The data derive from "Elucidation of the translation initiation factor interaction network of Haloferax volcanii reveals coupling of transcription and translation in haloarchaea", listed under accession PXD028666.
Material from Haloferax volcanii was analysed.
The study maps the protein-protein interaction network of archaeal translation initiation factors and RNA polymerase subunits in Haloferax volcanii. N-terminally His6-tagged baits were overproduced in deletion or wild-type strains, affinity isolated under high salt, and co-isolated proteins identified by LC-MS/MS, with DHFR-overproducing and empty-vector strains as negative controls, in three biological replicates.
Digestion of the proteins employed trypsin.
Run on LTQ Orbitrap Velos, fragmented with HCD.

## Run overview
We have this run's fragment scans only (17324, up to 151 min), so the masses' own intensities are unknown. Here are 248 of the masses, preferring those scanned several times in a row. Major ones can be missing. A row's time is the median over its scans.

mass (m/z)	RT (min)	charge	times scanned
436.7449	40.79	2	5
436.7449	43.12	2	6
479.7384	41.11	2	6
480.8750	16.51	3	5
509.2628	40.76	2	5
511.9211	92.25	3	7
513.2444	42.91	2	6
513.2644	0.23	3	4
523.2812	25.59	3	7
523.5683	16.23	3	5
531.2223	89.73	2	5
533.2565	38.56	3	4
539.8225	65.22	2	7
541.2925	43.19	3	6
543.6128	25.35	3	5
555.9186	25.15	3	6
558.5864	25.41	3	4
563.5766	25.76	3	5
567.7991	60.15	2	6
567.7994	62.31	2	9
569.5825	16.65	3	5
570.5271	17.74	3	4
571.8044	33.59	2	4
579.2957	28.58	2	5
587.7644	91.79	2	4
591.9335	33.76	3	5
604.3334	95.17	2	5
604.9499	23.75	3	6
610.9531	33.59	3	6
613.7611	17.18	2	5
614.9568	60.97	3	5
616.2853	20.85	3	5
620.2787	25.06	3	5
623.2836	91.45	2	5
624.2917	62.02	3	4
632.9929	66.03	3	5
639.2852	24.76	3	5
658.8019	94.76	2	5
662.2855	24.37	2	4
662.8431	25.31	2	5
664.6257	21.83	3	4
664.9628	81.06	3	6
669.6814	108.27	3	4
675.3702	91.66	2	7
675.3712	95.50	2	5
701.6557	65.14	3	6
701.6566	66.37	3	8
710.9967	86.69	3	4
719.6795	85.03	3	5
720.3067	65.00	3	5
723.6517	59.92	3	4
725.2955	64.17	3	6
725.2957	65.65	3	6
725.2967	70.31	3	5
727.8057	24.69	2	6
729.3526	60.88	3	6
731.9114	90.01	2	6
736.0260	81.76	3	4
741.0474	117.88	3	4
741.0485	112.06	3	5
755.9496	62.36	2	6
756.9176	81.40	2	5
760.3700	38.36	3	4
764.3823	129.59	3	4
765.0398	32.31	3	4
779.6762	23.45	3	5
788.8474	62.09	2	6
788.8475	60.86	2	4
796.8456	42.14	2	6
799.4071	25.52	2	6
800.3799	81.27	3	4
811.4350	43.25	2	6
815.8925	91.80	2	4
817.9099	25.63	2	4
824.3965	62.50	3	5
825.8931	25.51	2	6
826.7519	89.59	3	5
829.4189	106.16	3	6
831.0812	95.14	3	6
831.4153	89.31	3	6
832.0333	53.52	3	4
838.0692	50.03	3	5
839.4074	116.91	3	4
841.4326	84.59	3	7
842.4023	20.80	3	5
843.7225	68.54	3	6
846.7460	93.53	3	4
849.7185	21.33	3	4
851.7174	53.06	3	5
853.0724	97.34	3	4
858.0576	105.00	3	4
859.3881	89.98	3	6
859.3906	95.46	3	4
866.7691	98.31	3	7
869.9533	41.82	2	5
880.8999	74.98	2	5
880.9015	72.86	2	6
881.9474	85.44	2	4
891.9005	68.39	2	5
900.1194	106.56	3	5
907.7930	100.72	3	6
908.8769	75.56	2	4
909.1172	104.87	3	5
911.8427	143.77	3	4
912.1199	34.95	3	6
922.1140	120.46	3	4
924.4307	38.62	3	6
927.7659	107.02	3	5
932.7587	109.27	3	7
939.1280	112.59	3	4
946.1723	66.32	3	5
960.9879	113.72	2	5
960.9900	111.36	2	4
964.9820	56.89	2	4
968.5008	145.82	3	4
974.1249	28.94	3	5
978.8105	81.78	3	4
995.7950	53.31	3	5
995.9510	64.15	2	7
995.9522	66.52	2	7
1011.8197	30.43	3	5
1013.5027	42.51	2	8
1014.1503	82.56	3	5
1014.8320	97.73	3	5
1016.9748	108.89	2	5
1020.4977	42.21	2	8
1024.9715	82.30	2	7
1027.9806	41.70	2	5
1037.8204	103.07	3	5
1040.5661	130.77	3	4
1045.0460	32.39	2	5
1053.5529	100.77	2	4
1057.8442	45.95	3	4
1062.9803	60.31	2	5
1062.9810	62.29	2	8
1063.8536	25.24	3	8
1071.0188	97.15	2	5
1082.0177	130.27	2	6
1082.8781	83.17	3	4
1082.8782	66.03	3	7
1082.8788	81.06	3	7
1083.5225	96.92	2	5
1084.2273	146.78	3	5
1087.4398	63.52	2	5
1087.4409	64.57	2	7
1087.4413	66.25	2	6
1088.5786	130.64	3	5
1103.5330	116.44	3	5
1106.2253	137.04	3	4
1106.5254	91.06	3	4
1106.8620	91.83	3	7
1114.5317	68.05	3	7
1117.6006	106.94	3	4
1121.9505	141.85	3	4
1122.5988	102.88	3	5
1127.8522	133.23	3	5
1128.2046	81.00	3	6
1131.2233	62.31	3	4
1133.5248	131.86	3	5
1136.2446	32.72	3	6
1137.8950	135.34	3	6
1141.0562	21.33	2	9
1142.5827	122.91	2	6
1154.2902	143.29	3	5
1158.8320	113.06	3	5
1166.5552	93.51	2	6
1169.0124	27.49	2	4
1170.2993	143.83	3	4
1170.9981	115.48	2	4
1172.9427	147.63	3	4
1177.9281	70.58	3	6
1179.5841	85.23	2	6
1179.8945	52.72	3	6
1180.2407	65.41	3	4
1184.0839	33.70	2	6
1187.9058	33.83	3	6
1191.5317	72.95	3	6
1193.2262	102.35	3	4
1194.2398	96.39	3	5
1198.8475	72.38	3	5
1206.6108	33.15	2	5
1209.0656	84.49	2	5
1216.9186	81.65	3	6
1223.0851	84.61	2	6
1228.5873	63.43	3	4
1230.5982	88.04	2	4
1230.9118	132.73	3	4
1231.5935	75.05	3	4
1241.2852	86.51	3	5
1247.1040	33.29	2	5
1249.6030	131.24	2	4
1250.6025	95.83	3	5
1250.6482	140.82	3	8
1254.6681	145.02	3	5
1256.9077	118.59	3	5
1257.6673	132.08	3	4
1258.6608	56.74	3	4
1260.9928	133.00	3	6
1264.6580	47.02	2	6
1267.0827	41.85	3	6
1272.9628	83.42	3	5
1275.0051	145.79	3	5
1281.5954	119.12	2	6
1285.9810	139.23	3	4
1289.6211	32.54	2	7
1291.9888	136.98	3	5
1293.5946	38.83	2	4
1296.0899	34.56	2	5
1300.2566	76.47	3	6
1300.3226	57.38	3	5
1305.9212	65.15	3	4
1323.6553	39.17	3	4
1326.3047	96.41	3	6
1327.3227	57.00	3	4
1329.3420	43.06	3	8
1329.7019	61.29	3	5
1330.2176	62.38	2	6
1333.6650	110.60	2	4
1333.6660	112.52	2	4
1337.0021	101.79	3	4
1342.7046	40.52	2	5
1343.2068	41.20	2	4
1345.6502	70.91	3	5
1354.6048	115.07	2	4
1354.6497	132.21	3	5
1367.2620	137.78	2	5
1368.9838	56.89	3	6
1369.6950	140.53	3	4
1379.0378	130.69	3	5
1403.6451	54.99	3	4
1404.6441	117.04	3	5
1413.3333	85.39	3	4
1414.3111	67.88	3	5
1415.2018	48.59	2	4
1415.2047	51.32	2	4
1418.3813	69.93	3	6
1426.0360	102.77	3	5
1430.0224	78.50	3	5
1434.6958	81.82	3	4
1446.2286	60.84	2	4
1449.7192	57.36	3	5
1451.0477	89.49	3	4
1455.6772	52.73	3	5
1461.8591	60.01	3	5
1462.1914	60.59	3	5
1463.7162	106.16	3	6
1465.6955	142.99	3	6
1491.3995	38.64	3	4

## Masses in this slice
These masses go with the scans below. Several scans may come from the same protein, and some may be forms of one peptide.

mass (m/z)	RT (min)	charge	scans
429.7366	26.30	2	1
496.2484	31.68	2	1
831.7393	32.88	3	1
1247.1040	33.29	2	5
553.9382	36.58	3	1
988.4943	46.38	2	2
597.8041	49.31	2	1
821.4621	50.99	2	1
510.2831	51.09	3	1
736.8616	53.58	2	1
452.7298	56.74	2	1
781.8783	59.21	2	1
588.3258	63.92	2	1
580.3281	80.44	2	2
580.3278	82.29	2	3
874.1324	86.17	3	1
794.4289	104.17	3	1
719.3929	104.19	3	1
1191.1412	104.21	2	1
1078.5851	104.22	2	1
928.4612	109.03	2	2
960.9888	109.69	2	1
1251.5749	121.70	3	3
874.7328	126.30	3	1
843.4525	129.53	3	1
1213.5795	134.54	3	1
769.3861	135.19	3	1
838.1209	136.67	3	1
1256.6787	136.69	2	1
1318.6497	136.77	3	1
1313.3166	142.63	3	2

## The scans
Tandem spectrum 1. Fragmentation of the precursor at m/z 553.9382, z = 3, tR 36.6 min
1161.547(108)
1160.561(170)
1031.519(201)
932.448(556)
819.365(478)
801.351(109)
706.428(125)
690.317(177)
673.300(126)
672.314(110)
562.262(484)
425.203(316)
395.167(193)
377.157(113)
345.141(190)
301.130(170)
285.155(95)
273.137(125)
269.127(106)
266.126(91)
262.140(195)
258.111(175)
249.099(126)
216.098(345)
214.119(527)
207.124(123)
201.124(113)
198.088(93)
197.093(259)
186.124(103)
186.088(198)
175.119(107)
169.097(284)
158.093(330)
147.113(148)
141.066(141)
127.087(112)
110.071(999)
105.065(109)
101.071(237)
Marked peaks: imm Q at 101.071 | imm H at 110.071 | y1 at 147.113 | int. NA-CO at 158.093 | int. NA at 186.088 | a2 at 186.124 | b2-NH3 at 197.093 | int. SQ-H2O at 198.088 | b2 at 214.119 | int. SQ at 216.098 | y2 at 262.140 | int. QH at 266.126 | int. HY-CO at 273.137 | b3 at 285.155 | int. HY at 301.130 | int. SQE at 345.141 | int. EQH-H2O at 377.157 | int. EQH at 395.167 | y3 at 425.203 | y4 at 562.262 | y5-H2O at 672.314 | y5-NH3 at 673.300 | y5 at 690.317 | y6-H2O at 801.351 | y6 at 819.365 | y7 at 932.448 | y8 at 1031.519 | y9 at 1160.561
What it could be:
1. VNASQEVIEQHYDK | 0.99
Protein: Tyrosine-type recombinase/integrase (FQA18_11365, A0A558G9V3)

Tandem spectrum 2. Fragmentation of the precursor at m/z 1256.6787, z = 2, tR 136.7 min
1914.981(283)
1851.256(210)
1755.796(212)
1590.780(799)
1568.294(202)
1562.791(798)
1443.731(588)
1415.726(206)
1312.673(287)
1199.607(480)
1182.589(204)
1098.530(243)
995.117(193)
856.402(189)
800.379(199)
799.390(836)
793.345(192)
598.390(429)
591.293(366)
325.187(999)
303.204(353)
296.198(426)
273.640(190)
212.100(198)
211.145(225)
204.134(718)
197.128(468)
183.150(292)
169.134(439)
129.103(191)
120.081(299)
Marked peaks: imm F at 120.081 | y1-H2O at 129.103 | int. PV-CO at 169.134 | int. PL-CO at 183.150 | int. PV at 197.128 | y2 at 204.134 | int. PL at 211.145 | int. PVV at 296.198 | y3 at 303.204 | int. PLN at 325.187 | b11-H2O++ at 591.293 | y6 at 598.390 | b7 at 799.390 | b8 at 856.402 | b10 at 1098.530 | b11 at 1199.607 | b12 at 1312.673 | a13 at 1415.726 | b13 at 1443.731 | a14 at 1562.791 | b14 at 1590.780 | b17 at 1914.981
What it could be:
1. DAIDRIDGLETLMFPLNPVVVGK | 0.90
Protein: Aldo/keto reductase (JK351_04475, A0A8T5CLV1)

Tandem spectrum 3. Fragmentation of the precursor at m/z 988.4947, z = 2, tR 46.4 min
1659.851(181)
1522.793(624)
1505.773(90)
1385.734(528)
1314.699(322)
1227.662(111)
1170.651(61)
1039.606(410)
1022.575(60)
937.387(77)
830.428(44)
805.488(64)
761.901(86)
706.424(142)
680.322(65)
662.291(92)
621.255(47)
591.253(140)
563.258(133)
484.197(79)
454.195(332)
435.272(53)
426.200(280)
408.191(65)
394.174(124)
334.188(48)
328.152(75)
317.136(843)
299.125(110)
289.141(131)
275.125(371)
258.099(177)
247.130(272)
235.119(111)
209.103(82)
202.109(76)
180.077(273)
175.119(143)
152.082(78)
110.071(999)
Marked peaks: -
What it could be: no reliable match

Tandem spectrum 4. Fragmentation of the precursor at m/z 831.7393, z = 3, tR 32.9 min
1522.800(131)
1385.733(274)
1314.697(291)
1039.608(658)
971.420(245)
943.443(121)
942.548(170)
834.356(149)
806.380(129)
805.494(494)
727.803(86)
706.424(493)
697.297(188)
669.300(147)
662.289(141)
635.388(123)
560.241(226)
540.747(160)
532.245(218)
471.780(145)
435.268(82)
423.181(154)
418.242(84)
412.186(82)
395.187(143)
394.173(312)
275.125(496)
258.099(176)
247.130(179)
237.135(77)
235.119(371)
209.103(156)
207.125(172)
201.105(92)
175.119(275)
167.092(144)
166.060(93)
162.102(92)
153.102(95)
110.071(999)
Marked peaks: y1 at 175.119 | y12 at 1314.697 | y13 at 1385.733
What it could be:
1. EVNDSM[Oxidation]PAFTADKLRDELAAAGR | 0.45
Protein: UDP-N-acetyl-D-mannosamine dehydrogenase (JK351_15250, A0A8T5CU26), if the peptide is right

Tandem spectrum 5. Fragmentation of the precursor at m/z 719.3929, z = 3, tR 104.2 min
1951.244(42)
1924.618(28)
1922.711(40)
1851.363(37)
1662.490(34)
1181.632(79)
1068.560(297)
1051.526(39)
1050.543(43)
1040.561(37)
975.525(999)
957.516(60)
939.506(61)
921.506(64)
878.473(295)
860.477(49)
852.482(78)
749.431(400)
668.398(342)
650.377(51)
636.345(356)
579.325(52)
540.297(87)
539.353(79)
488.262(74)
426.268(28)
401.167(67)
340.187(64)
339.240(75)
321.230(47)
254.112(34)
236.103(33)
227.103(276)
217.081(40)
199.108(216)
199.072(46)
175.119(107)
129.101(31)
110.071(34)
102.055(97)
Marked peaks: imm E at 102.055 | y1 at 175.119 | int. SE-H2O at 199.072 | int. EP-CO at 199.108 | int. SE at 217.081 | int. EP at 227.103 | b3-H2O at 321.230 | b3 at 339.240 | int. IEP at 340.187 | int. EPSS at 401.167 | b4 at 426.268 | y9++ at 488.262 | b5 at 539.353 | y5 at 579.325 | y6 at 636.345 | b6 at 668.398 | y7 at 749.431 | b8 at 852.482 | y8 at 878.473 | b9-H2O at 921.506 | b9 at 939.506 | y9-H2O at 957.516 | y9 at 975.525 | a10 at 1040.561 | b10-H2O at 1050.543 | b10-NH3 at 1051.526 | b10 at 1068.560 | b11 at 1181.632
What it could be:
1. KPLSIEPSSEIPELGSFAVR | 0.99
Protein: Elongation factor 1-alpha (tuf, A0A6C0USX6)

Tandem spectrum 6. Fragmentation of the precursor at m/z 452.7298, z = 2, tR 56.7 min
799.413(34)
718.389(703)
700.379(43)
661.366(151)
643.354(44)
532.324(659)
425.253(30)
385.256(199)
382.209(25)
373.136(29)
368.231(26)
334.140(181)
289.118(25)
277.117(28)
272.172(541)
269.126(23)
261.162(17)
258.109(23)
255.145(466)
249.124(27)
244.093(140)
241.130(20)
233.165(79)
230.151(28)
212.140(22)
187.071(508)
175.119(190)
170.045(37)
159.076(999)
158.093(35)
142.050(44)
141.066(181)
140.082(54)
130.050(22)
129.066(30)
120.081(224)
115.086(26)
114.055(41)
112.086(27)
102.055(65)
Marked peaks: imm E at 102.055 | imm R-NH3 at 112.086 | imm F at 120.081 | int. AG at 129.066 | y1-NH3 at 158.093 | a2 at 159.076 | y1 at 175.119 | b2 at 187.071 | int. FI-CO at 233.165 | b3 at 244.093 | int. EF-CO at 249.124 | y2-NH3 at 255.145 | int. AGE at 258.109 | int. FI at 261.162 | y2 at 272.172 | int. EF at 277.117 | int. GEF at 334.140 | y3-NH3 at 368.231 | b4 at 373.136 | y3 at 385.256 | y4 at 532.324 | y5-H2O at 643.354 | y5 at 661.366 | y6-H2O at 700.379 | y6 at 718.389
What it could be:
1. DAGEFIPR | 0.99
Protein: tRNA 2-thiolation protein NcsA (ncsA, D4GSH6)

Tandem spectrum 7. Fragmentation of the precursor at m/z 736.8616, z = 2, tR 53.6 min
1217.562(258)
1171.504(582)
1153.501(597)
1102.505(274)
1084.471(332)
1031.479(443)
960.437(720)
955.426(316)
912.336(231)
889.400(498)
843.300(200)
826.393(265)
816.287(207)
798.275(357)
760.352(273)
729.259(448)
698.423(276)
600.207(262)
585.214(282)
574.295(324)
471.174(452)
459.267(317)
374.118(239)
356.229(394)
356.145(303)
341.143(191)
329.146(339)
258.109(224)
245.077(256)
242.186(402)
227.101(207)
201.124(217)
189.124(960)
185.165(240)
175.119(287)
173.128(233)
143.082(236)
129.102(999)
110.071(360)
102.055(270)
Marked peaks: imm E at 102.055 | y2 at 189.124 | b2 at 242.186 | int. NPE at 341.143 | int. PEE at 356.145 | b3 at 356.229 | int. EED at 374.118 | int. PEED at 471.174 | int. PEEDEE at 729.259 | b7 at 826.393 | b8 at 955.426 | b9 at 1084.471 | b10-H2O at 1153.501 | b10 at 1171.504
What it could be:
1. LKNPEEDEESLVA | 0.99
Protein: PRC-barrel domain-containing protein (FQA18_03275, A0A558GE15)

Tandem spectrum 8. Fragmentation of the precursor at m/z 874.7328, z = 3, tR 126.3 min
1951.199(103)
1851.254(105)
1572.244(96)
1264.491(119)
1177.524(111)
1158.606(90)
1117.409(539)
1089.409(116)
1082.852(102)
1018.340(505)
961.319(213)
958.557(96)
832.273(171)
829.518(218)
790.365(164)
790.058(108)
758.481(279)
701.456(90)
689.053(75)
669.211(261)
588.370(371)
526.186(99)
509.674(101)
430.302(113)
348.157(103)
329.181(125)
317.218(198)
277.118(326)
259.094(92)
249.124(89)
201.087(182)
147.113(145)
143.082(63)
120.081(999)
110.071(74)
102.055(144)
Marked peaks: imm E at 102.055 | imm H at 110.071 | imm F at 120.081 | int. AA at 143.082 | y1 at 147.113 | int. EA at 201.087 | int. FE-CO at 249.124 | int. EE at 259.094 | int. FE at 277.118 | y3 at 317.218 | int. GIGT at 329.181 | int. FEA at 348.157 | y4 at 430.302 | b9++ at 509.674 | y6 at 588.370 | b6 at 669.211 | y7 at 701.456 | y8 at 758.481 | y9 at 829.518 | b7 at 832.273 | y10 at 958.557 | b8 at 961.319 | b9 at 1018.340 | a10 at 1089.409 | b10 at 1117.409
What it could be:
1. GDDEHDYEGVFEAAEEAGIGTLGIK | 0.99
Protein: Aldo/keto reductase (JK351_04475, A0A8T5CLV1)

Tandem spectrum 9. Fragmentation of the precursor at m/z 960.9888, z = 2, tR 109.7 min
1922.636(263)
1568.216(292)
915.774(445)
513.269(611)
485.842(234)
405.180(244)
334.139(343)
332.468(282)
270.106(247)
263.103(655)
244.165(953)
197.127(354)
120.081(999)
Marked peaks: imm F at 120.081 | y2 at 244.165 | b2 at 263.103 | int. PGD at 270.106 | int. DFA at 334.139 | int. DFAA at 405.180 | y5 at 513.269
What it could be:
1. FDFAAAQGLTSVVTPGDPK | 0.60
Protein: Aldo/keto reductase (JK351_04475, A0A8T5CLV1), if the peptide is right

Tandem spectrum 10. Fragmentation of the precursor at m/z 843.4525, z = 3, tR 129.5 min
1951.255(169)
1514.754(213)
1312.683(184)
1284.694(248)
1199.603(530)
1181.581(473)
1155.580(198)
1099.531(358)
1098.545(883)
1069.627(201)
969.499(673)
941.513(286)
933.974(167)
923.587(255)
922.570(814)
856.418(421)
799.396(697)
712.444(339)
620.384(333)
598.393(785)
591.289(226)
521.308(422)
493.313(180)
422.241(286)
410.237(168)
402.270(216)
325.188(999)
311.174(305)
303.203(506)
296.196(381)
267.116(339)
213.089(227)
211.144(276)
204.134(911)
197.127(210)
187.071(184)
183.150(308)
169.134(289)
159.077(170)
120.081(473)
Compared with scan 2, this peptide measures about 15.99 Da heavier. Recurring here: scan 2's b7, b8, b10, b11, b12, y2, y3 and y6.
Marked peaks: imm F at 120.081 | a2 at 159.077 | int. PV-CO at 169.134 | int. PL-CO at 183.150 | b2 at 187.071 | int. PV at 197.127 | y2 at 204.134 | int. PL at 211.144 | int. PVV at 296.196 | y3 at 303.203 | int. NPV at 311.174 | int. PLN at 325.188 | y4 at 402.270 | int. NPVV at 410.237 | int. PLNP at 422.241 | int. PLNPV at 521.308 | b11-H2O++ at 591.289 | y6 at 598.393 | y7 at 712.444 | b7 at 799.396 | b8 at 856.418 | y9 at 922.570 | b9 at 969.499 | y10 at 1069.627 | b10 at 1098.545 | b11-H2O at 1181.581 | b11 at 1199.603 | b12 at 1312.683
What it could be:
1. DAIDRIDGLETLM[Oxidation]FPLNPVVVGK | 0.99
Protein: Aldo/keto reductase (JK351_04475, A0A8T5CLV1)

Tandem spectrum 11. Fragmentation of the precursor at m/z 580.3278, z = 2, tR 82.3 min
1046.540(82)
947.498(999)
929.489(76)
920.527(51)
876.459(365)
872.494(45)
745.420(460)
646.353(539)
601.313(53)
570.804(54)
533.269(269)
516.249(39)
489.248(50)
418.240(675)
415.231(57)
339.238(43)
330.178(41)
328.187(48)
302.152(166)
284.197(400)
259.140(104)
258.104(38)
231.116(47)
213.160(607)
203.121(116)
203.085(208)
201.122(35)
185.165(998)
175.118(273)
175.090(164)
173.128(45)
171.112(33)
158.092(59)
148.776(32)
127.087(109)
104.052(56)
Marked peaks: imm M at 104.052 | y1-NH3 at 158.092 | int. VA at 171.112 | int. AM-CO at 175.090 | y1 at 175.118 | a2 at 185.165 | int. AM at 203.085 | int. MV-CO at 203.121 | b2 at 213.160 | int. MV at 231.116 | y2-NH3 at 259.140 | b3 at 284.197 | int. VAM at 302.152 | int. VLD at 328.187 | y3-NH3 at 330.178 | y4 at 418.240 | y5 at 533.269 | y6 at 646.353 | y7 at 745.420 | y8 at 876.459 | y9-H2O at 929.489 | y9 at 947.498
What it could be:
1. LVAMVLDAATR | 0.99
Protein: Aldo/keto reductase (JK351_04475, A0A8T5CLV1)

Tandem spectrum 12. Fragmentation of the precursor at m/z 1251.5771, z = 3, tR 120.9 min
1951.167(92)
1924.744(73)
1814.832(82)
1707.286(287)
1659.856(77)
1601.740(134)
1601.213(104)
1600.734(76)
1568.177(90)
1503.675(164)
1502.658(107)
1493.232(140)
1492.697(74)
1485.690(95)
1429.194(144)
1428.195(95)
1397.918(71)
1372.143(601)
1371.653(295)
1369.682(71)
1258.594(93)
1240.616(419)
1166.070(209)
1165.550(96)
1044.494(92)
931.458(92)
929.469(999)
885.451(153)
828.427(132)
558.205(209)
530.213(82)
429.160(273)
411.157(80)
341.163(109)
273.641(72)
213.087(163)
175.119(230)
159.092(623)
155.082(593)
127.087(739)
Marked peaks: a2 at 127.087 | b2 at 155.082 | imm W at 159.092 | y1 at 175.119 | int. PD at 213.087 | b3 at 341.163 | int. PDTD at 429.160 | int. PDTDE at 558.205 | y7 at 828.427 | y8 at 929.469 | y9 at 1044.494 | y19++ at 1165.550 | y11 at 1240.616 | y21++ at 1258.594 | y12 at 1369.682 | y23++ at 1371.653 | y24++ at 1428.195 | y25++ at 1492.697 | b26-H2O++ at 1502.658 | y27++ at 1600.734 | y15-H2O at 1814.832
What it could be:
1. GPWPDTDELPEADRPFPNWYEPVDTPNEIAER | 0.90
Protein: Aldo/keto reductase (JK351_04475, A0A8T5CLV1)

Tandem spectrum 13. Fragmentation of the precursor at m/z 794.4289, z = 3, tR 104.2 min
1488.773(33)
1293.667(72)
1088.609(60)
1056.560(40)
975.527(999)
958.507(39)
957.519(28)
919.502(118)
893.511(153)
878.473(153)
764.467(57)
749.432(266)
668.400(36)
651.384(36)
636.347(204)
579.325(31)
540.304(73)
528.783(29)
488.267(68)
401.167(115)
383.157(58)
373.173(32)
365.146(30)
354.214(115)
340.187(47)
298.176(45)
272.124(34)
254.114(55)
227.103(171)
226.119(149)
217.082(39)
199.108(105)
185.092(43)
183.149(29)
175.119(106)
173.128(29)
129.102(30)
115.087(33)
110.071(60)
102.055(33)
Compared with scan 5, this peptide measures about 225.11 Da heavier. Shared peaks include scan 5's y1, y5, y6, y7, y8, y9 and y9++. Shifted by that mass: scan 5's b4 to 651.384 (b6 here), b5 to 764.467 (b7 here), b6 to 893.511 (b8 here), b10 to 1293.667 (b12 here).
Marked peaks: imm E at 102.055 | y1 at 175.119 | int. PS at 185.092 | int. EP-CO at 199.108 | int. SE at 217.082 | b2 at 226.119 | int. EP at 227.103 | int. PSS-H2O at 254.114 | int. PSS at 272.124 | int. PLS at 298.176 | int. IEP at 340.187 | b3 at 354.214 | int. EPSS at 401.167 | y9++ at 488.267 | int. PLSIE at 540.304 | y5 at 579.325 | y6 at 636.347 | b6 at 651.384 | y7 at 749.432 | b7 at 764.467 | y8 at 878.473 | b8 at 893.511 | y9-H2O at 957.519 | y9-NH3 at 958.507 | y9 at 975.527 | y10 at 1088.609 | b12 at 1293.667 | y14 at 1488.773
What it could be:
1. PQKPLSIEPSSEIPELGSFAVR | 0.99
Protein: Elongation factor 1-alpha (tuf, A0A6C0USX6)

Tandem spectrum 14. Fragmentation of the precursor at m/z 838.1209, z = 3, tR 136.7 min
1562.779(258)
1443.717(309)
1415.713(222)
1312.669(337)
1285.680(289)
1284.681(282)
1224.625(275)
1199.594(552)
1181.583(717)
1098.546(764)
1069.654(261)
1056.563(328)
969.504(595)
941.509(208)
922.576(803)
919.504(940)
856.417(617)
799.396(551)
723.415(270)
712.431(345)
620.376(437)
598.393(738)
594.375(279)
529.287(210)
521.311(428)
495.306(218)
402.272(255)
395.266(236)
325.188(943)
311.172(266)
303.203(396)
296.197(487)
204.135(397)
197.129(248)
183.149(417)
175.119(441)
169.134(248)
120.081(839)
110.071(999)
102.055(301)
The same neutral mass as scan 2, in a different charge state and at about the same time. Recurring here: that scan's b8, b10, b11, b12, b13, y2, y3 and y6.
Marked peaks: imm E at 102.055 | imm F at 120.081 | int. PV-CO at 169.134 | int. PV at 197.129 | y2 at 204.135 | int. PVV at 296.197 | y3 at 303.203 | int. NPV at 311.172 | int. PLN at 325.188 | int. PVVV at 395.266 | y4 at 402.272 | int. PLNPV at 521.311 | y6 at 598.393 | int. PLNPVV at 620.376 | y7 at 712.431 | b7 at 799.396 | b8 at 856.417 | y9 at 922.576 | a9 at 941.509 | b9 at 969.504 | b10 at 1098.546 | b11-H2O at 1181.583 | b11 at 1199.594 | a12 at 1284.681 | a12 13C at 1285.680 | b12 at 1312.669 | b13 at 1443.717
What it could be:
1. DAIDRIDGLETLMFPLNPVVVGK | 0.99
Protein: Aldo/keto reductase (JK351_04475, A0A8T5CLV1)
Probable second peptide in the scan: RVAPAVETVADDETHGSTWISLR, charge 3, m/z 837.43; its peaks: y1 at 175.119 | b5 at 495.306 | b6 at 594.375 | b7 at 723.415 | y8 at 919.504 | y9 at 1056.563 | b12 at 1224.625

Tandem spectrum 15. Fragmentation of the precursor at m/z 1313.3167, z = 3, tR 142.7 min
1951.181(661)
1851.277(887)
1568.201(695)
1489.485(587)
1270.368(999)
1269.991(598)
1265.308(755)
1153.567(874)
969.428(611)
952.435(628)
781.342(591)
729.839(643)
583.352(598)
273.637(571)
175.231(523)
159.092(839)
Marked peaks: imm W at 159.092 | y5 at 583.352 | b15++ at 729.839 | b8 at 781.342 | b10 at 969.428
What it could be:
1. ALGDTGHESTIATFGAIALNWLEQEGANQMVEHVLSK | 0.60
Protein: Aldo/keto reductase (JK351_04475, A0A8T5CLV1), if the peptide is right

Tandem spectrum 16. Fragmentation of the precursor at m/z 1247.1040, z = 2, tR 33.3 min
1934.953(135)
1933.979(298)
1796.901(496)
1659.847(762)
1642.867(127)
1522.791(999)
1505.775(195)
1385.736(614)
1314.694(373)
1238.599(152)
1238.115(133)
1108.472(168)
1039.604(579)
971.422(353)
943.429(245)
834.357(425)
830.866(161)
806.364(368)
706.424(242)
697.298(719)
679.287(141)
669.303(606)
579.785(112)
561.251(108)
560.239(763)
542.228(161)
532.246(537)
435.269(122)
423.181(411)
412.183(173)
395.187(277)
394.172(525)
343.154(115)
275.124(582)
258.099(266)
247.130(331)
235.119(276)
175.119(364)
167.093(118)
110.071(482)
Marked peaks: y1 at 175.119 | b3 at 343.154 | b10 at 1108.472 | prec-H2O++ at 1238.115 | prec-NH3++ at 1238.599 | y12 at 1314.694 | y13 at 1385.736
What it could be:
1. EVNDSM[Oxidation]PAFTADKLRDELAAAGR | 0.55
Protein: UDP-N-acetyl-D-mannosamine dehydrogenase (JK351_15250, A0A8T5CU26), if the peptide is right

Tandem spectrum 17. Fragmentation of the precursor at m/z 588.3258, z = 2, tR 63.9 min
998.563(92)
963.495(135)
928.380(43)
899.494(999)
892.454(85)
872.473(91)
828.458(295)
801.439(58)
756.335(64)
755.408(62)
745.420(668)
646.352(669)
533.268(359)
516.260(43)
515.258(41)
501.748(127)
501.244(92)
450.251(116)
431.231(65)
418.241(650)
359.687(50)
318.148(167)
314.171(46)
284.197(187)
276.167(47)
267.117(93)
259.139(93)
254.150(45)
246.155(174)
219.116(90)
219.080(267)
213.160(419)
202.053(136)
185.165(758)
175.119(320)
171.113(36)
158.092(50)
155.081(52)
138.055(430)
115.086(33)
Compared with scan 11, this peptide measures about 16.00 Da heavier. Shared peaks include that scan's b2, b3, y1, y4, y5, y6 and y7. Moved by the same mass: scan 11's y8 to 892.454, y9 to 963.495.
Marked peaks: y1-NH3 at 158.092 | int. VA at 171.113 | y1 at 175.119 | a2 at 185.165 | b2 at 213.160 | int. AM[Oxidation] at 219.080 | y2-NH3 at 259.139 | y2 at 276.167 | b3 at 284.197 | int. VAM[Oxidation] at 318.148 | y4 at 418.241 | b4 at 431.231 | y5-H2O at 515.258 | y5 at 533.268 | y6 at 646.352 | y7 at 745.420 | y8-CH4SO at 828.458 | y8 at 892.454 | y9-CH4SO at 899.494 | y9 at 963.495 | y10-CH4SO at 998.563
What it could be:
1. LVAM[Oxidation]VLDAATR | 0.99
Protein: Aldo/keto reductase (JK351_04475, A0A8T5CLV1)

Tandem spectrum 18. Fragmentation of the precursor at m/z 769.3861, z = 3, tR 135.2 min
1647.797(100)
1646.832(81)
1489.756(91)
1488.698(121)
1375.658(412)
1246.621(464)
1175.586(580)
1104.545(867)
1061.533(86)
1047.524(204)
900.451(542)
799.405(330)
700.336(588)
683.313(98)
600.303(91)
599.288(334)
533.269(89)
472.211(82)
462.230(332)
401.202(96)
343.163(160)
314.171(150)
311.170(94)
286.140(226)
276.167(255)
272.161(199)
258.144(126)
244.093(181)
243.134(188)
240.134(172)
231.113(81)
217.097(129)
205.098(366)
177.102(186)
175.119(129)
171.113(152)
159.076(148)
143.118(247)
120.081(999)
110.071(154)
Marked peaks: imm H at 110.071 | imm F at 120.081 | int. GL-CO at 143.118 | int. SA at 159.076 | int. GL at 171.113 | y1 at 175.119 | a2 at 177.102 | b2 at 205.098 | int. AVS-H2O at 240.134 | int. LE at 243.134 | int. GDA at 244.093 | int. AVS at 258.144 | int. SAL at 272.161 | y2 at 276.167 | int. LGD at 286.140 | int. ALE at 314.171 | int. GLGD at 343.163 | int. SALE at 401.202 | y4 at 462.230 | y5 at 599.288 | y6-NH3 at 683.313 | y6 at 700.336 | y7 at 799.405 | y8 at 900.451 | y9 at 1047.524 | y10 at 1104.545 | y11 at 1175.586 | y12 at 1246.621 | y13 at 1375.658 | y16 at 1646.832
What it could be:
1. FGLGDAVSALEAAGFTVTHGETR | 0.99
Protein: Methyltransferase domain-containing protein (G3A49_10790, A0A8T5CCJ3)

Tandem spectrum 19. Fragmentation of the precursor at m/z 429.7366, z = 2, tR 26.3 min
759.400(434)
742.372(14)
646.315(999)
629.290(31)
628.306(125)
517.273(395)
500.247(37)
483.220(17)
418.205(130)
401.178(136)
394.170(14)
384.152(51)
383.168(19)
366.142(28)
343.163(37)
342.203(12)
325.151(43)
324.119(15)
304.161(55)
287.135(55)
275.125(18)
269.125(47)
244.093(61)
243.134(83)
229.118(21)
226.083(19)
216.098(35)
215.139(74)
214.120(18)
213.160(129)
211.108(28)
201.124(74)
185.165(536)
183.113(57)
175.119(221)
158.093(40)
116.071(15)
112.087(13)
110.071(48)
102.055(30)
Marked peaks: imm E at 102.055 | imm R-NH3 at 112.087 | y1-NH3 at 158.093 | y1 at 175.119 | a2 at 185.165 | int. EV-CO at 201.124 | int. EV-H2O at 211.108 | b2 at 213.160 | int. VN at 214.120 | int. LE-CO at 215.139 | int. NE-CO at 216.098 | int. NE-H2O at 226.083 | int. EV at 229.118 | int. LE at 243.134 | int. NE at 244.093 | y2-NH3 at 287.135 | y2 at 304.161 | int. EVN-H2O at 325.151 | b3 at 342.203 | int. EVN at 343.163 | y3-NH3 at 401.178 | y3 at 418.205 | y4-NH3 at 500.247 | y4 at 517.273 | y5-H2O at 628.306 | y5-NH3 at 629.290 | y5 at 646.315 | y6-NH3 at 742.372 | y6 at 759.400
What it could be:
1. VLEVNER | 0.99
Protein: Elongation factor 1-alpha (tuf, A0A6C0USX6)

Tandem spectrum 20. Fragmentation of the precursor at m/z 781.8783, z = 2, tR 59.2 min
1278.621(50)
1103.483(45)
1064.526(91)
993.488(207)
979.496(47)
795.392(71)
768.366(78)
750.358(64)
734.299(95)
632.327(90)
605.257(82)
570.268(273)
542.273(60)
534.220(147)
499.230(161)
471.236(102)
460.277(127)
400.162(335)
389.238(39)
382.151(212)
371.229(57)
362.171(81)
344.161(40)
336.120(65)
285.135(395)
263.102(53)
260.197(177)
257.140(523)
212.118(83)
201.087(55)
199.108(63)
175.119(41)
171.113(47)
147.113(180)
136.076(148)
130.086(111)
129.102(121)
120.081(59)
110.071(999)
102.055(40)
Marked peaks: imm E at 102.055 | imm H at 110.071 | imm F at 120.081 | y1-H2O at 129.102 | y1-NH3 at 130.086 | imm Y at 136.076 | y1 at 147.113 | int. VA at 171.113 | int. PT at 199.108 | int. AE at 201.087 | a2 at 257.140 | y2 at 260.197 | int. FD at 263.102 | b2 at 285.135 | int. YGD at 336.120 | int. FDV at 362.171 | y3-H2O at 371.229 | b3-H2O at 382.151 | y3 at 389.238 | b3 at 400.162 | y4 at 460.277 | a4 at 471.236 | b4 at 499.230 | int. PTYGD at 534.220 | a5 at 542.273 | b5 at 570.268 | int. PTYGDA at 605.257 | y6 at 632.327 | b7-H2O at 750.358 | b7 at 768.366 | y7 at 795.392 | y9 at 993.488 | y10 at 1064.526 | b10 at 1103.483 | y12 at 1278.621
What it could be:
1. HFDVAPTYGDAELK | 0.99
Protein: Aldo/keto reductase (JK351_04475, A0A8T5CLV1)

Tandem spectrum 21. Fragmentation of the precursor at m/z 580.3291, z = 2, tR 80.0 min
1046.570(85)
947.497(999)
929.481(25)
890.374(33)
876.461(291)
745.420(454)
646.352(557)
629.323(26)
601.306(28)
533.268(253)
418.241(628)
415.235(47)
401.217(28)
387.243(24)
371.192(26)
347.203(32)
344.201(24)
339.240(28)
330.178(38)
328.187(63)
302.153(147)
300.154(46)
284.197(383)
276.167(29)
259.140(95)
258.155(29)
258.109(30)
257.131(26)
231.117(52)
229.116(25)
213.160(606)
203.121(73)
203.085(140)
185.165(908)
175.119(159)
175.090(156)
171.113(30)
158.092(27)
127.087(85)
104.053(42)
The same precursor as scan 11, but 2 min earlier. The peaks in common include that scan's b3, y1, y4, y5, y6, y7, y8 and y9.
Marked peaks: imm M at 104.053 | y1-NH3 at 158.092 | int. VA at 171.113 | int. AM-CO at 175.090 | y1 at 175.119 | a2 at 185.165 | int. AM at 203.085 | int. MV-CO at 203.121 | b2 at 213.160 | int. LD at 229.116 | int. MV at 231.117 | int. DAA at 258.109 | y2-H2O at 258.155 | y2-NH3 at 259.140 | y2 at 276.167 | b3 at 284.197 | int. LDA at 300.154 | int. VAM at 302.153 | int. VLD at 328.187 | y3-NH3 at 330.178 | int. MVL at 344.201 | y3 at 347.203 | int. LDAA at 371.192 | a4 at 387.243 | y4-NH3 at 401.217 | b4 at 415.235 | y4 at 418.241 | y5 at 533.268 | y6-NH3 at 629.323 | y6 at 646.352 | y7 at 745.420 | y8 at 876.461 | y9-H2O at 929.481 | y9 at 947.497 | y10 at 1046.570
What it could be:
1. LVAMVLDAATR | 0.99
Protein: Aldo/keto reductase (JK351_04475, A0A8T5CLV1)

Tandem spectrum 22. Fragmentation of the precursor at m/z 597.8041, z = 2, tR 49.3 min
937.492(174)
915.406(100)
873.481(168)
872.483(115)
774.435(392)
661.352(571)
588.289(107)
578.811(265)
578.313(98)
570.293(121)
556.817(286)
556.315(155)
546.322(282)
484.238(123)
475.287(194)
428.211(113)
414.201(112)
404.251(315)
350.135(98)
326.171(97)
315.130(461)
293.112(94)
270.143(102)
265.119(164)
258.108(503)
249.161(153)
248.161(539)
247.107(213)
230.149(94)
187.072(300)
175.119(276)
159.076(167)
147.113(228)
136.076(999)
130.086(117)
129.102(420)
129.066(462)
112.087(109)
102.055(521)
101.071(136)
Marked peaks: a2 at 101.071 | imm E at 102.055 | b2 at 129.066 | y1-H2O at 129.102 | y1-NH3 at 130.086 | imm Y at 136.076 | y1 at 147.113 | int. GE-CO at 159.076 | int. GE at 187.072 | y2-H2O at 230.149 | y2 at 248.161 | b3 at 258.108 | int. EY-CO at 265.119 | int. EY at 293.112 | int. DAAG at 315.130 | int. GEY at 350.135 | y4 at 404.251 | y5 at 475.287 | y6 at 546.322 | y7 at 661.352 | y8 at 774.435 | y9 at 937.492
What it could be:
1. AGEYLDAAGVTK | 0.99
Protein: Large ribosomal subunit protein uL3 (rpl3, A0A6C0UVN8)

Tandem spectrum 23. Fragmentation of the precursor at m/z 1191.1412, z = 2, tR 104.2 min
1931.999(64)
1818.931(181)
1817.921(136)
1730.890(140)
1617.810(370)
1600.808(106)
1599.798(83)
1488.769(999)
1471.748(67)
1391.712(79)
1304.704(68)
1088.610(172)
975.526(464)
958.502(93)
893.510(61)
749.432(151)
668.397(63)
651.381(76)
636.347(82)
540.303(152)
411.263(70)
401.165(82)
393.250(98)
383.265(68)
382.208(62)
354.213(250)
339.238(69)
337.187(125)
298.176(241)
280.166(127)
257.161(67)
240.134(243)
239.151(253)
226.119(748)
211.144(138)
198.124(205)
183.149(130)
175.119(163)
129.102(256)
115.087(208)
Same neutral mass as scan 13, at another charge and at about the same time. Shared peaks include scan 13's b6, b8, y1, y6, y7, y9, y10 and y14.
Marked peaks: y1 at 175.119 | int. PL-CO at 183.149 | a2 at 198.124 | int. PL at 211.144 | b2 at 226.119 | y2-NH3 at 257.161 | int. PLS-H2O at 280.166 | int. PLS at 298.176 | b3-NH3 at 337.187 | int. KPL at 339.238 | b3 at 354.213 | int. EPSS at 401.165 | int. PLSI at 411.263 | int. PLSIE at 540.303 | y6 at 636.347 | b6 at 651.381 | y7 at 749.432 | b8 at 893.510 | y9-NH3 at 958.502 | y9 at 975.526 | y10 at 1088.610 | y13 at 1391.712 | y14-NH3 at 1471.748 | y14 at 1488.769 | y15-H2O at 1599.798 | y15-H2O 13C at 1600.808 | y15 at 1617.810 | y16 at 1730.890 | y17 at 1817.921 | y17 13C at 1818.931
What it could be:
1. PQKPLSIEPSSEIPELGSFAVR | 0.99
Protein: Elongation factor 1-alpha (tuf, A0A6C0USX6)

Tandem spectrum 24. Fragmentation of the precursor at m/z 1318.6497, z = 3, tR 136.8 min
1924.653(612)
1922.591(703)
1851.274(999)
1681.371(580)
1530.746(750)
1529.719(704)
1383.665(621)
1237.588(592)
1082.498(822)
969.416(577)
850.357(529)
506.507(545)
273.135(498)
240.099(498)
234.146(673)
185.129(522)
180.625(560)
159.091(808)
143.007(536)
Marked peaks: imm W at 159.091 | b2 at 185.129 | y2 at 234.146 | b9-H2O at 850.357 | b10 at 969.416 | b11 at 1082.498 | b14-H2O at 1383.665 | b16 at 1529.719
What it could be:
1. ALGDTGHESTIATFGAIALNWLEQEGANQM[Oxidation]VEHVLSK | 0.60
Protein: Aldo/keto reductase (JK351_04475, A0A8T5CLV1), if the peptide is right

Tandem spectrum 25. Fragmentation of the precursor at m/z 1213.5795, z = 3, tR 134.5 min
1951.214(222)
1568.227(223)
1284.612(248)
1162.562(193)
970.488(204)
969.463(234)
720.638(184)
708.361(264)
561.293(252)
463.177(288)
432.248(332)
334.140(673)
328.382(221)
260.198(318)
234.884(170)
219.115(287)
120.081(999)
Marked peaks: imm F at 120.081 | b2 at 219.115 | y2 at 260.198 | b3 at 334.140 | y4 at 432.248 | b4 at 463.177 | y5 at 561.293 | y6 at 708.361 | y8 at 969.463 | y11 at 1284.612
What it could be:
1. FADELGADKLLTGHNLDDEAQTALMNFFEGDLK | 0.90
Protein: tRNA 2-thiolation protein NcsA (ncsA, D4GSH6)

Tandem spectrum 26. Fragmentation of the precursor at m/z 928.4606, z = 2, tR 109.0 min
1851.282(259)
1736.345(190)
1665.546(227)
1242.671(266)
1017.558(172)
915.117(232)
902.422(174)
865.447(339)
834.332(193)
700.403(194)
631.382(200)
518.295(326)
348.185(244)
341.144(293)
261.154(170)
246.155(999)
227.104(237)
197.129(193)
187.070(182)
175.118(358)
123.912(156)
Marked peaks: b2 at 187.070 | y3 at 261.154 | int. PEN at 341.144 | y4 at 348.185 | y6 at 518.295 | y7 at 631.382 | y10 at 1017.558 | y12 at 1242.671
What it could be:
1. DASPENPQTWVIGLSGGK | 0.90
Protein: tRNA 2-thiolation protein NcsA (ncsA, D4GSH6)

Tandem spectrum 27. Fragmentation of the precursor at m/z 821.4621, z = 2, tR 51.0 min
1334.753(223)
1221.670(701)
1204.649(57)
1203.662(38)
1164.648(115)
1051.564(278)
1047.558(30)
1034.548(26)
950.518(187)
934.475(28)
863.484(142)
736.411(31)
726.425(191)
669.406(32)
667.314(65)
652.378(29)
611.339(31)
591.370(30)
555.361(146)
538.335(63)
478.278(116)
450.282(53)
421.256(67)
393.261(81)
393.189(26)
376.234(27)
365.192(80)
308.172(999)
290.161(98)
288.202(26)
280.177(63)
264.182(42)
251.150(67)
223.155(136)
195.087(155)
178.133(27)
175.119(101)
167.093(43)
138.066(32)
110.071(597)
Marked peaks: imm H at 110.071 | int. GH-CO at 167.093 | y1 at 175.119 | int. GH at 195.087 | int. HI-CO at 223.155 | int. HI at 251.150 | a3 at 280.177 | y2 at 288.202 | b3-H2O at 290.161 | b3 at 308.172 | int. GHIG at 365.192 | a4 at 393.261 | b4 at 421.256 | a5 at 450.282 | b5 at 478.278 | y5-NH3 at 538.335 | y5 at 555.361 | y12++ at 611.339 | y6-NH3 at 652.378 | y6 at 669.406 | y7 at 726.425 | y14++ at 736.411 | y8 at 863.484 | y9 at 950.518 | y10 at 1051.564 | y11 at 1164.648 | y12-H2O at 1203.662 | y12-NH3 at 1204.649 | y12 at 1221.670 | y13 at 1334.753
What it could be:
1. IGHIGLTSHGNPGLIR | 0.99
Protein: Aldo/keto reductase (JK351_04475, A0A8T5CLV1)

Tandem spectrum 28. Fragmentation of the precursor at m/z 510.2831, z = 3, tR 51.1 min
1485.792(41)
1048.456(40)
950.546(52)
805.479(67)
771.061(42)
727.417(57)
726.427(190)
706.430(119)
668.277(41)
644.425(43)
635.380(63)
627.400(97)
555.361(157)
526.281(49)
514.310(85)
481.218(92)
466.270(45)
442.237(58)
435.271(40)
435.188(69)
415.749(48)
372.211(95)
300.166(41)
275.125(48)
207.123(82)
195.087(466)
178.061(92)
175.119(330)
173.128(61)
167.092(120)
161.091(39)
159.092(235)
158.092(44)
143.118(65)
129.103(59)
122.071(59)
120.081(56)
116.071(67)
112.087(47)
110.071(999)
Against scan 27, the neutral mass is about 113.08 Da lighter. Recurring here: scan 27's y1, y5 and y7. Shifted by that mass: scan 27's b3 to 195.087 (b2 here).
Marked peaks: imm H at 110.071 | imm R-NH3 at 112.087 | y1-NH3 at 158.092 | a2 at 167.092 | y1 at 175.119 | b2 at 195.087 | y10++ at 526.281 | y5 at 555.361 | y7 at 726.427
What it could be:
1. GHIGLTSHGNPGLIR | 0.90
Protein: Aldo/keto reductase (JK351_04475, A0A8T5CLV1)

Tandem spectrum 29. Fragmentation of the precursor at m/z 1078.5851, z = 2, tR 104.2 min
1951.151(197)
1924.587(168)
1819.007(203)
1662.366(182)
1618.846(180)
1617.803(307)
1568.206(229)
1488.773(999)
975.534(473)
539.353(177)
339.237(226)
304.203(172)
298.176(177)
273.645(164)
Same neutral mass as scan 5, at another charge and at about the same time. Shared peaks include scan 5's b3, b5 and y9.
Marked peaks: int. PLS at 298.176 | b3 at 339.237 | b5 at 539.353 | y9 at 975.534 | y14 at 1488.773 | y15 at 1617.803
What it could be:
1. KPLSIEPSSEIPELGSFAVR | 0.60
Protein: Elongation factor 1-alpha (tuf, A0A6C0USX6), if the peptide is right

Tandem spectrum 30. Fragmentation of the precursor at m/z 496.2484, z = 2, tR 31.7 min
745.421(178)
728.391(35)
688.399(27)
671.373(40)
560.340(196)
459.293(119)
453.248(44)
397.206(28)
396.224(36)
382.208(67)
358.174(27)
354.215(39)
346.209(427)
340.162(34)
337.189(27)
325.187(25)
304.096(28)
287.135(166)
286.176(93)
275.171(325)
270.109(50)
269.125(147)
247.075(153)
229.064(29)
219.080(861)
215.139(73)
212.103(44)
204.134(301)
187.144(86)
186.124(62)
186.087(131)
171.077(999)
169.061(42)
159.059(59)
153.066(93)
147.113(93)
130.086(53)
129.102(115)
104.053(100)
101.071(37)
Marked peaks: imm Q at 101.071 | imm M at 104.053 | y1-H2O at 129.102 | y1-NH3 at 130.086 | y1 at 147.113 | int. GQ at 186.087 | y2-H2O at 186.124 | int. TI-CO at 187.144 | y2 at 204.134 | int. TI at 215.139 | a2 at 219.080 | b2-H2O at 229.064 | b2 at 247.075 | int. GQT-H2O at 269.125 | y3 at 275.171 | int. TIA at 286.176 | int. GQT at 287.135 | b3 at 304.096 | y4 at 346.209 | y5 at 459.293 | y6 at 560.340 | y7-NH3 at 671.373 | y7 at 688.399 | y8-NH3 at 728.391 | y8 at 745.421
What it could be:
1. DMGQTIAAGK | 0.99
Protein: Elongation factor 1-alpha (tuf, A0A6C0USX6)

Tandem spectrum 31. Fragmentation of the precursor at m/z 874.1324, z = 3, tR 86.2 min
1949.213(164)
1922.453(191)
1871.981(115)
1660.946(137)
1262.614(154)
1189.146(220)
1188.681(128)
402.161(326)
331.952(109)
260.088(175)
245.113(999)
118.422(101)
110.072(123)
Marked peaks: y2 at 245.113 | b3 at 260.088 | b5 at 402.161
What it could be:
1. SGDAAIVTVRPQKPLSIEPSSEIPE | 0.60
Protein: Elongation factor 1-alpha (tuf, A0A6C0USX6), if the peptide is right

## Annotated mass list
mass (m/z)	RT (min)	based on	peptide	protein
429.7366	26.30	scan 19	VLEVNER	tuf
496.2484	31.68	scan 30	DMGQTIAAGK	tuf
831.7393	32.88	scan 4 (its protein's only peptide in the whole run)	EVNDSM[Oxidation]PAFTADKLRDELAAAGR (only a guess)	UDP-N-acetyl-D-mannosamine dehydrogenase (A0A8T5CU26), if the peptide is right (rests on one peptide)
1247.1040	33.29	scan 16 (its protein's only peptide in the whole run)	EVNDSM[Oxidation]PAFTADKLRDELAAAGR (uncertain)	UDP-N-acetyl-D-mannosamine dehydrogenase (A0A8T5CU26), if the peptide is right (rests on one peptide)
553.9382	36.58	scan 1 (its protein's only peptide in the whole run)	VNASQEVIEQHYDK	Tyrosine-type recombinase/integrase (A0A558G9V3) (rests on one peptide)
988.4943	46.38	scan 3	unknown	-
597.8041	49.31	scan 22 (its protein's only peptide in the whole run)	AGEYLDAAGVTK	rpl3 (rests on one peptide)
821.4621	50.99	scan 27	IGHIGLTSHGNPGLIR	Aldo/keto reductase (A0A8T5CLV1)
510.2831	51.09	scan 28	GHIGLTSHGNPGLIR	Aldo/keto reductase (A0A8T5CLV1)
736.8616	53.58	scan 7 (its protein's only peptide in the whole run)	LKNPEEDEESLVA	PRC-barrel domain-containing protein (A0A558GE15) (rests on one peptide)
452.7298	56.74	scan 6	DAGEFIPR	ncsA
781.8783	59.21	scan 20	HFDVAPTYGDAELK	Aldo/keto reductase (A0A8T5CLV1)
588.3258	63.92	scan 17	LVAM[Oxidation]VLDAATR	Aldo/keto reductase (A0A8T5CLV1)
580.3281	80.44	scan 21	LVAMVLDAATR	Aldo/keto reductase (A0A8T5CLV1)
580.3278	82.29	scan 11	LVAMVLDAATR	Aldo/keto reductase (A0A8T5CLV1)
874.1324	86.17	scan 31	SGDAAIVTVRPQKPLSIEPSSEIPE (uncertain)	tuf, if the peptide is right
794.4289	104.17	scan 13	PQKPLSIEPSSEIPELGSFAVR	tuf
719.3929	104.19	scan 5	KPLSIEPSSEIPELGSFAVR	tuf
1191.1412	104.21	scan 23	PQKPLSIEPSSEIPELGSFAVR	tuf
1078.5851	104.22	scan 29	KPLSIEPSSEIPELGSFAVR (uncertain)	tuf, if the peptide is right
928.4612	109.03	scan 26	DASPENPQTWVIGLSGGK	ncsA
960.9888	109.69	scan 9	FDFAAAQGLTSVVTPGDPK (uncertain)	Aldo/keto reductase (A0A8T5CLV1), if the peptide is right
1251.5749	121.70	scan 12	GPWPDTDELPEADRPFPNWYEPVDTPNEIAER	Aldo/keto reductase (A0A8T5CLV1)
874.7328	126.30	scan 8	GDDEHDYEGVFEAAEEAGIGTLGIK	Aldo/keto reductase (A0A8T5CLV1)
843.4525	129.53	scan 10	DAIDRIDGLETLM[Oxidation]FPLNPVVVGK	Aldo/keto reductase (A0A8T5CLV1)
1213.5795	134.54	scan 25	FADELGADKLLTGHNLDDEAQTALMNFFEGDLK	ncsA
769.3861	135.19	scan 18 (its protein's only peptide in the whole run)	FGLGDAVSALEAAGFTVTHGETR	Methyltransferase domain-containing protein (A0A8T5CCJ3) (rests on one peptide)
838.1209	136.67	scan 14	DAIDRIDGLETLMFPLNPVVVGK	Aldo/keto reductase (A0A8T5CLV1)
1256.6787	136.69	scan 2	DAIDRIDGLETLMFPLNPVVVGK	Aldo/keto reductase (A0A8T5CLV1)
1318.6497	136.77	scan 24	ALGDTGHESTIATFGAIALNWLEQEGANQM[Oxidation]VEHVLSK (uncertain)	Aldo/keto reductase (A0A8T5CLV1), if the peptide is right
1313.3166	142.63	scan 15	ALGDTGHESTIATFGAIALNWLEQEGANQMVEHVLSK (uncertain)	Aldo/keto reductase (A0A8T5CLV1), if the peptide is right

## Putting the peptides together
- Scans 2, 8, 10, 11, 12, 14, 17, 20, 21, 27 and 28: 7 peptides of Aldo/keto reductase (JK351_04475, A0A8T5CLV1). These scans cover residues 45-58, 136-199, 204-235 and 255-265 of its 294 residues. Scans 9, 15 and 24 may belong here too.
- Scans 5, 13, 19, 23 and 30: 4 peptides of Elongation factor 1-alpha (tuf, A0A6C0USX6). These scans cover residues 383-421 of its 421 residues. Scans 29 and 31 may belong here too.
- Scans 6, 25 and 26: 3 peptides of tRNA 2-thiolation protein NcsA (ncsA, D4GSH6). These scans cover residues 47-64, 157-189 and 207-214 of its 321 residues.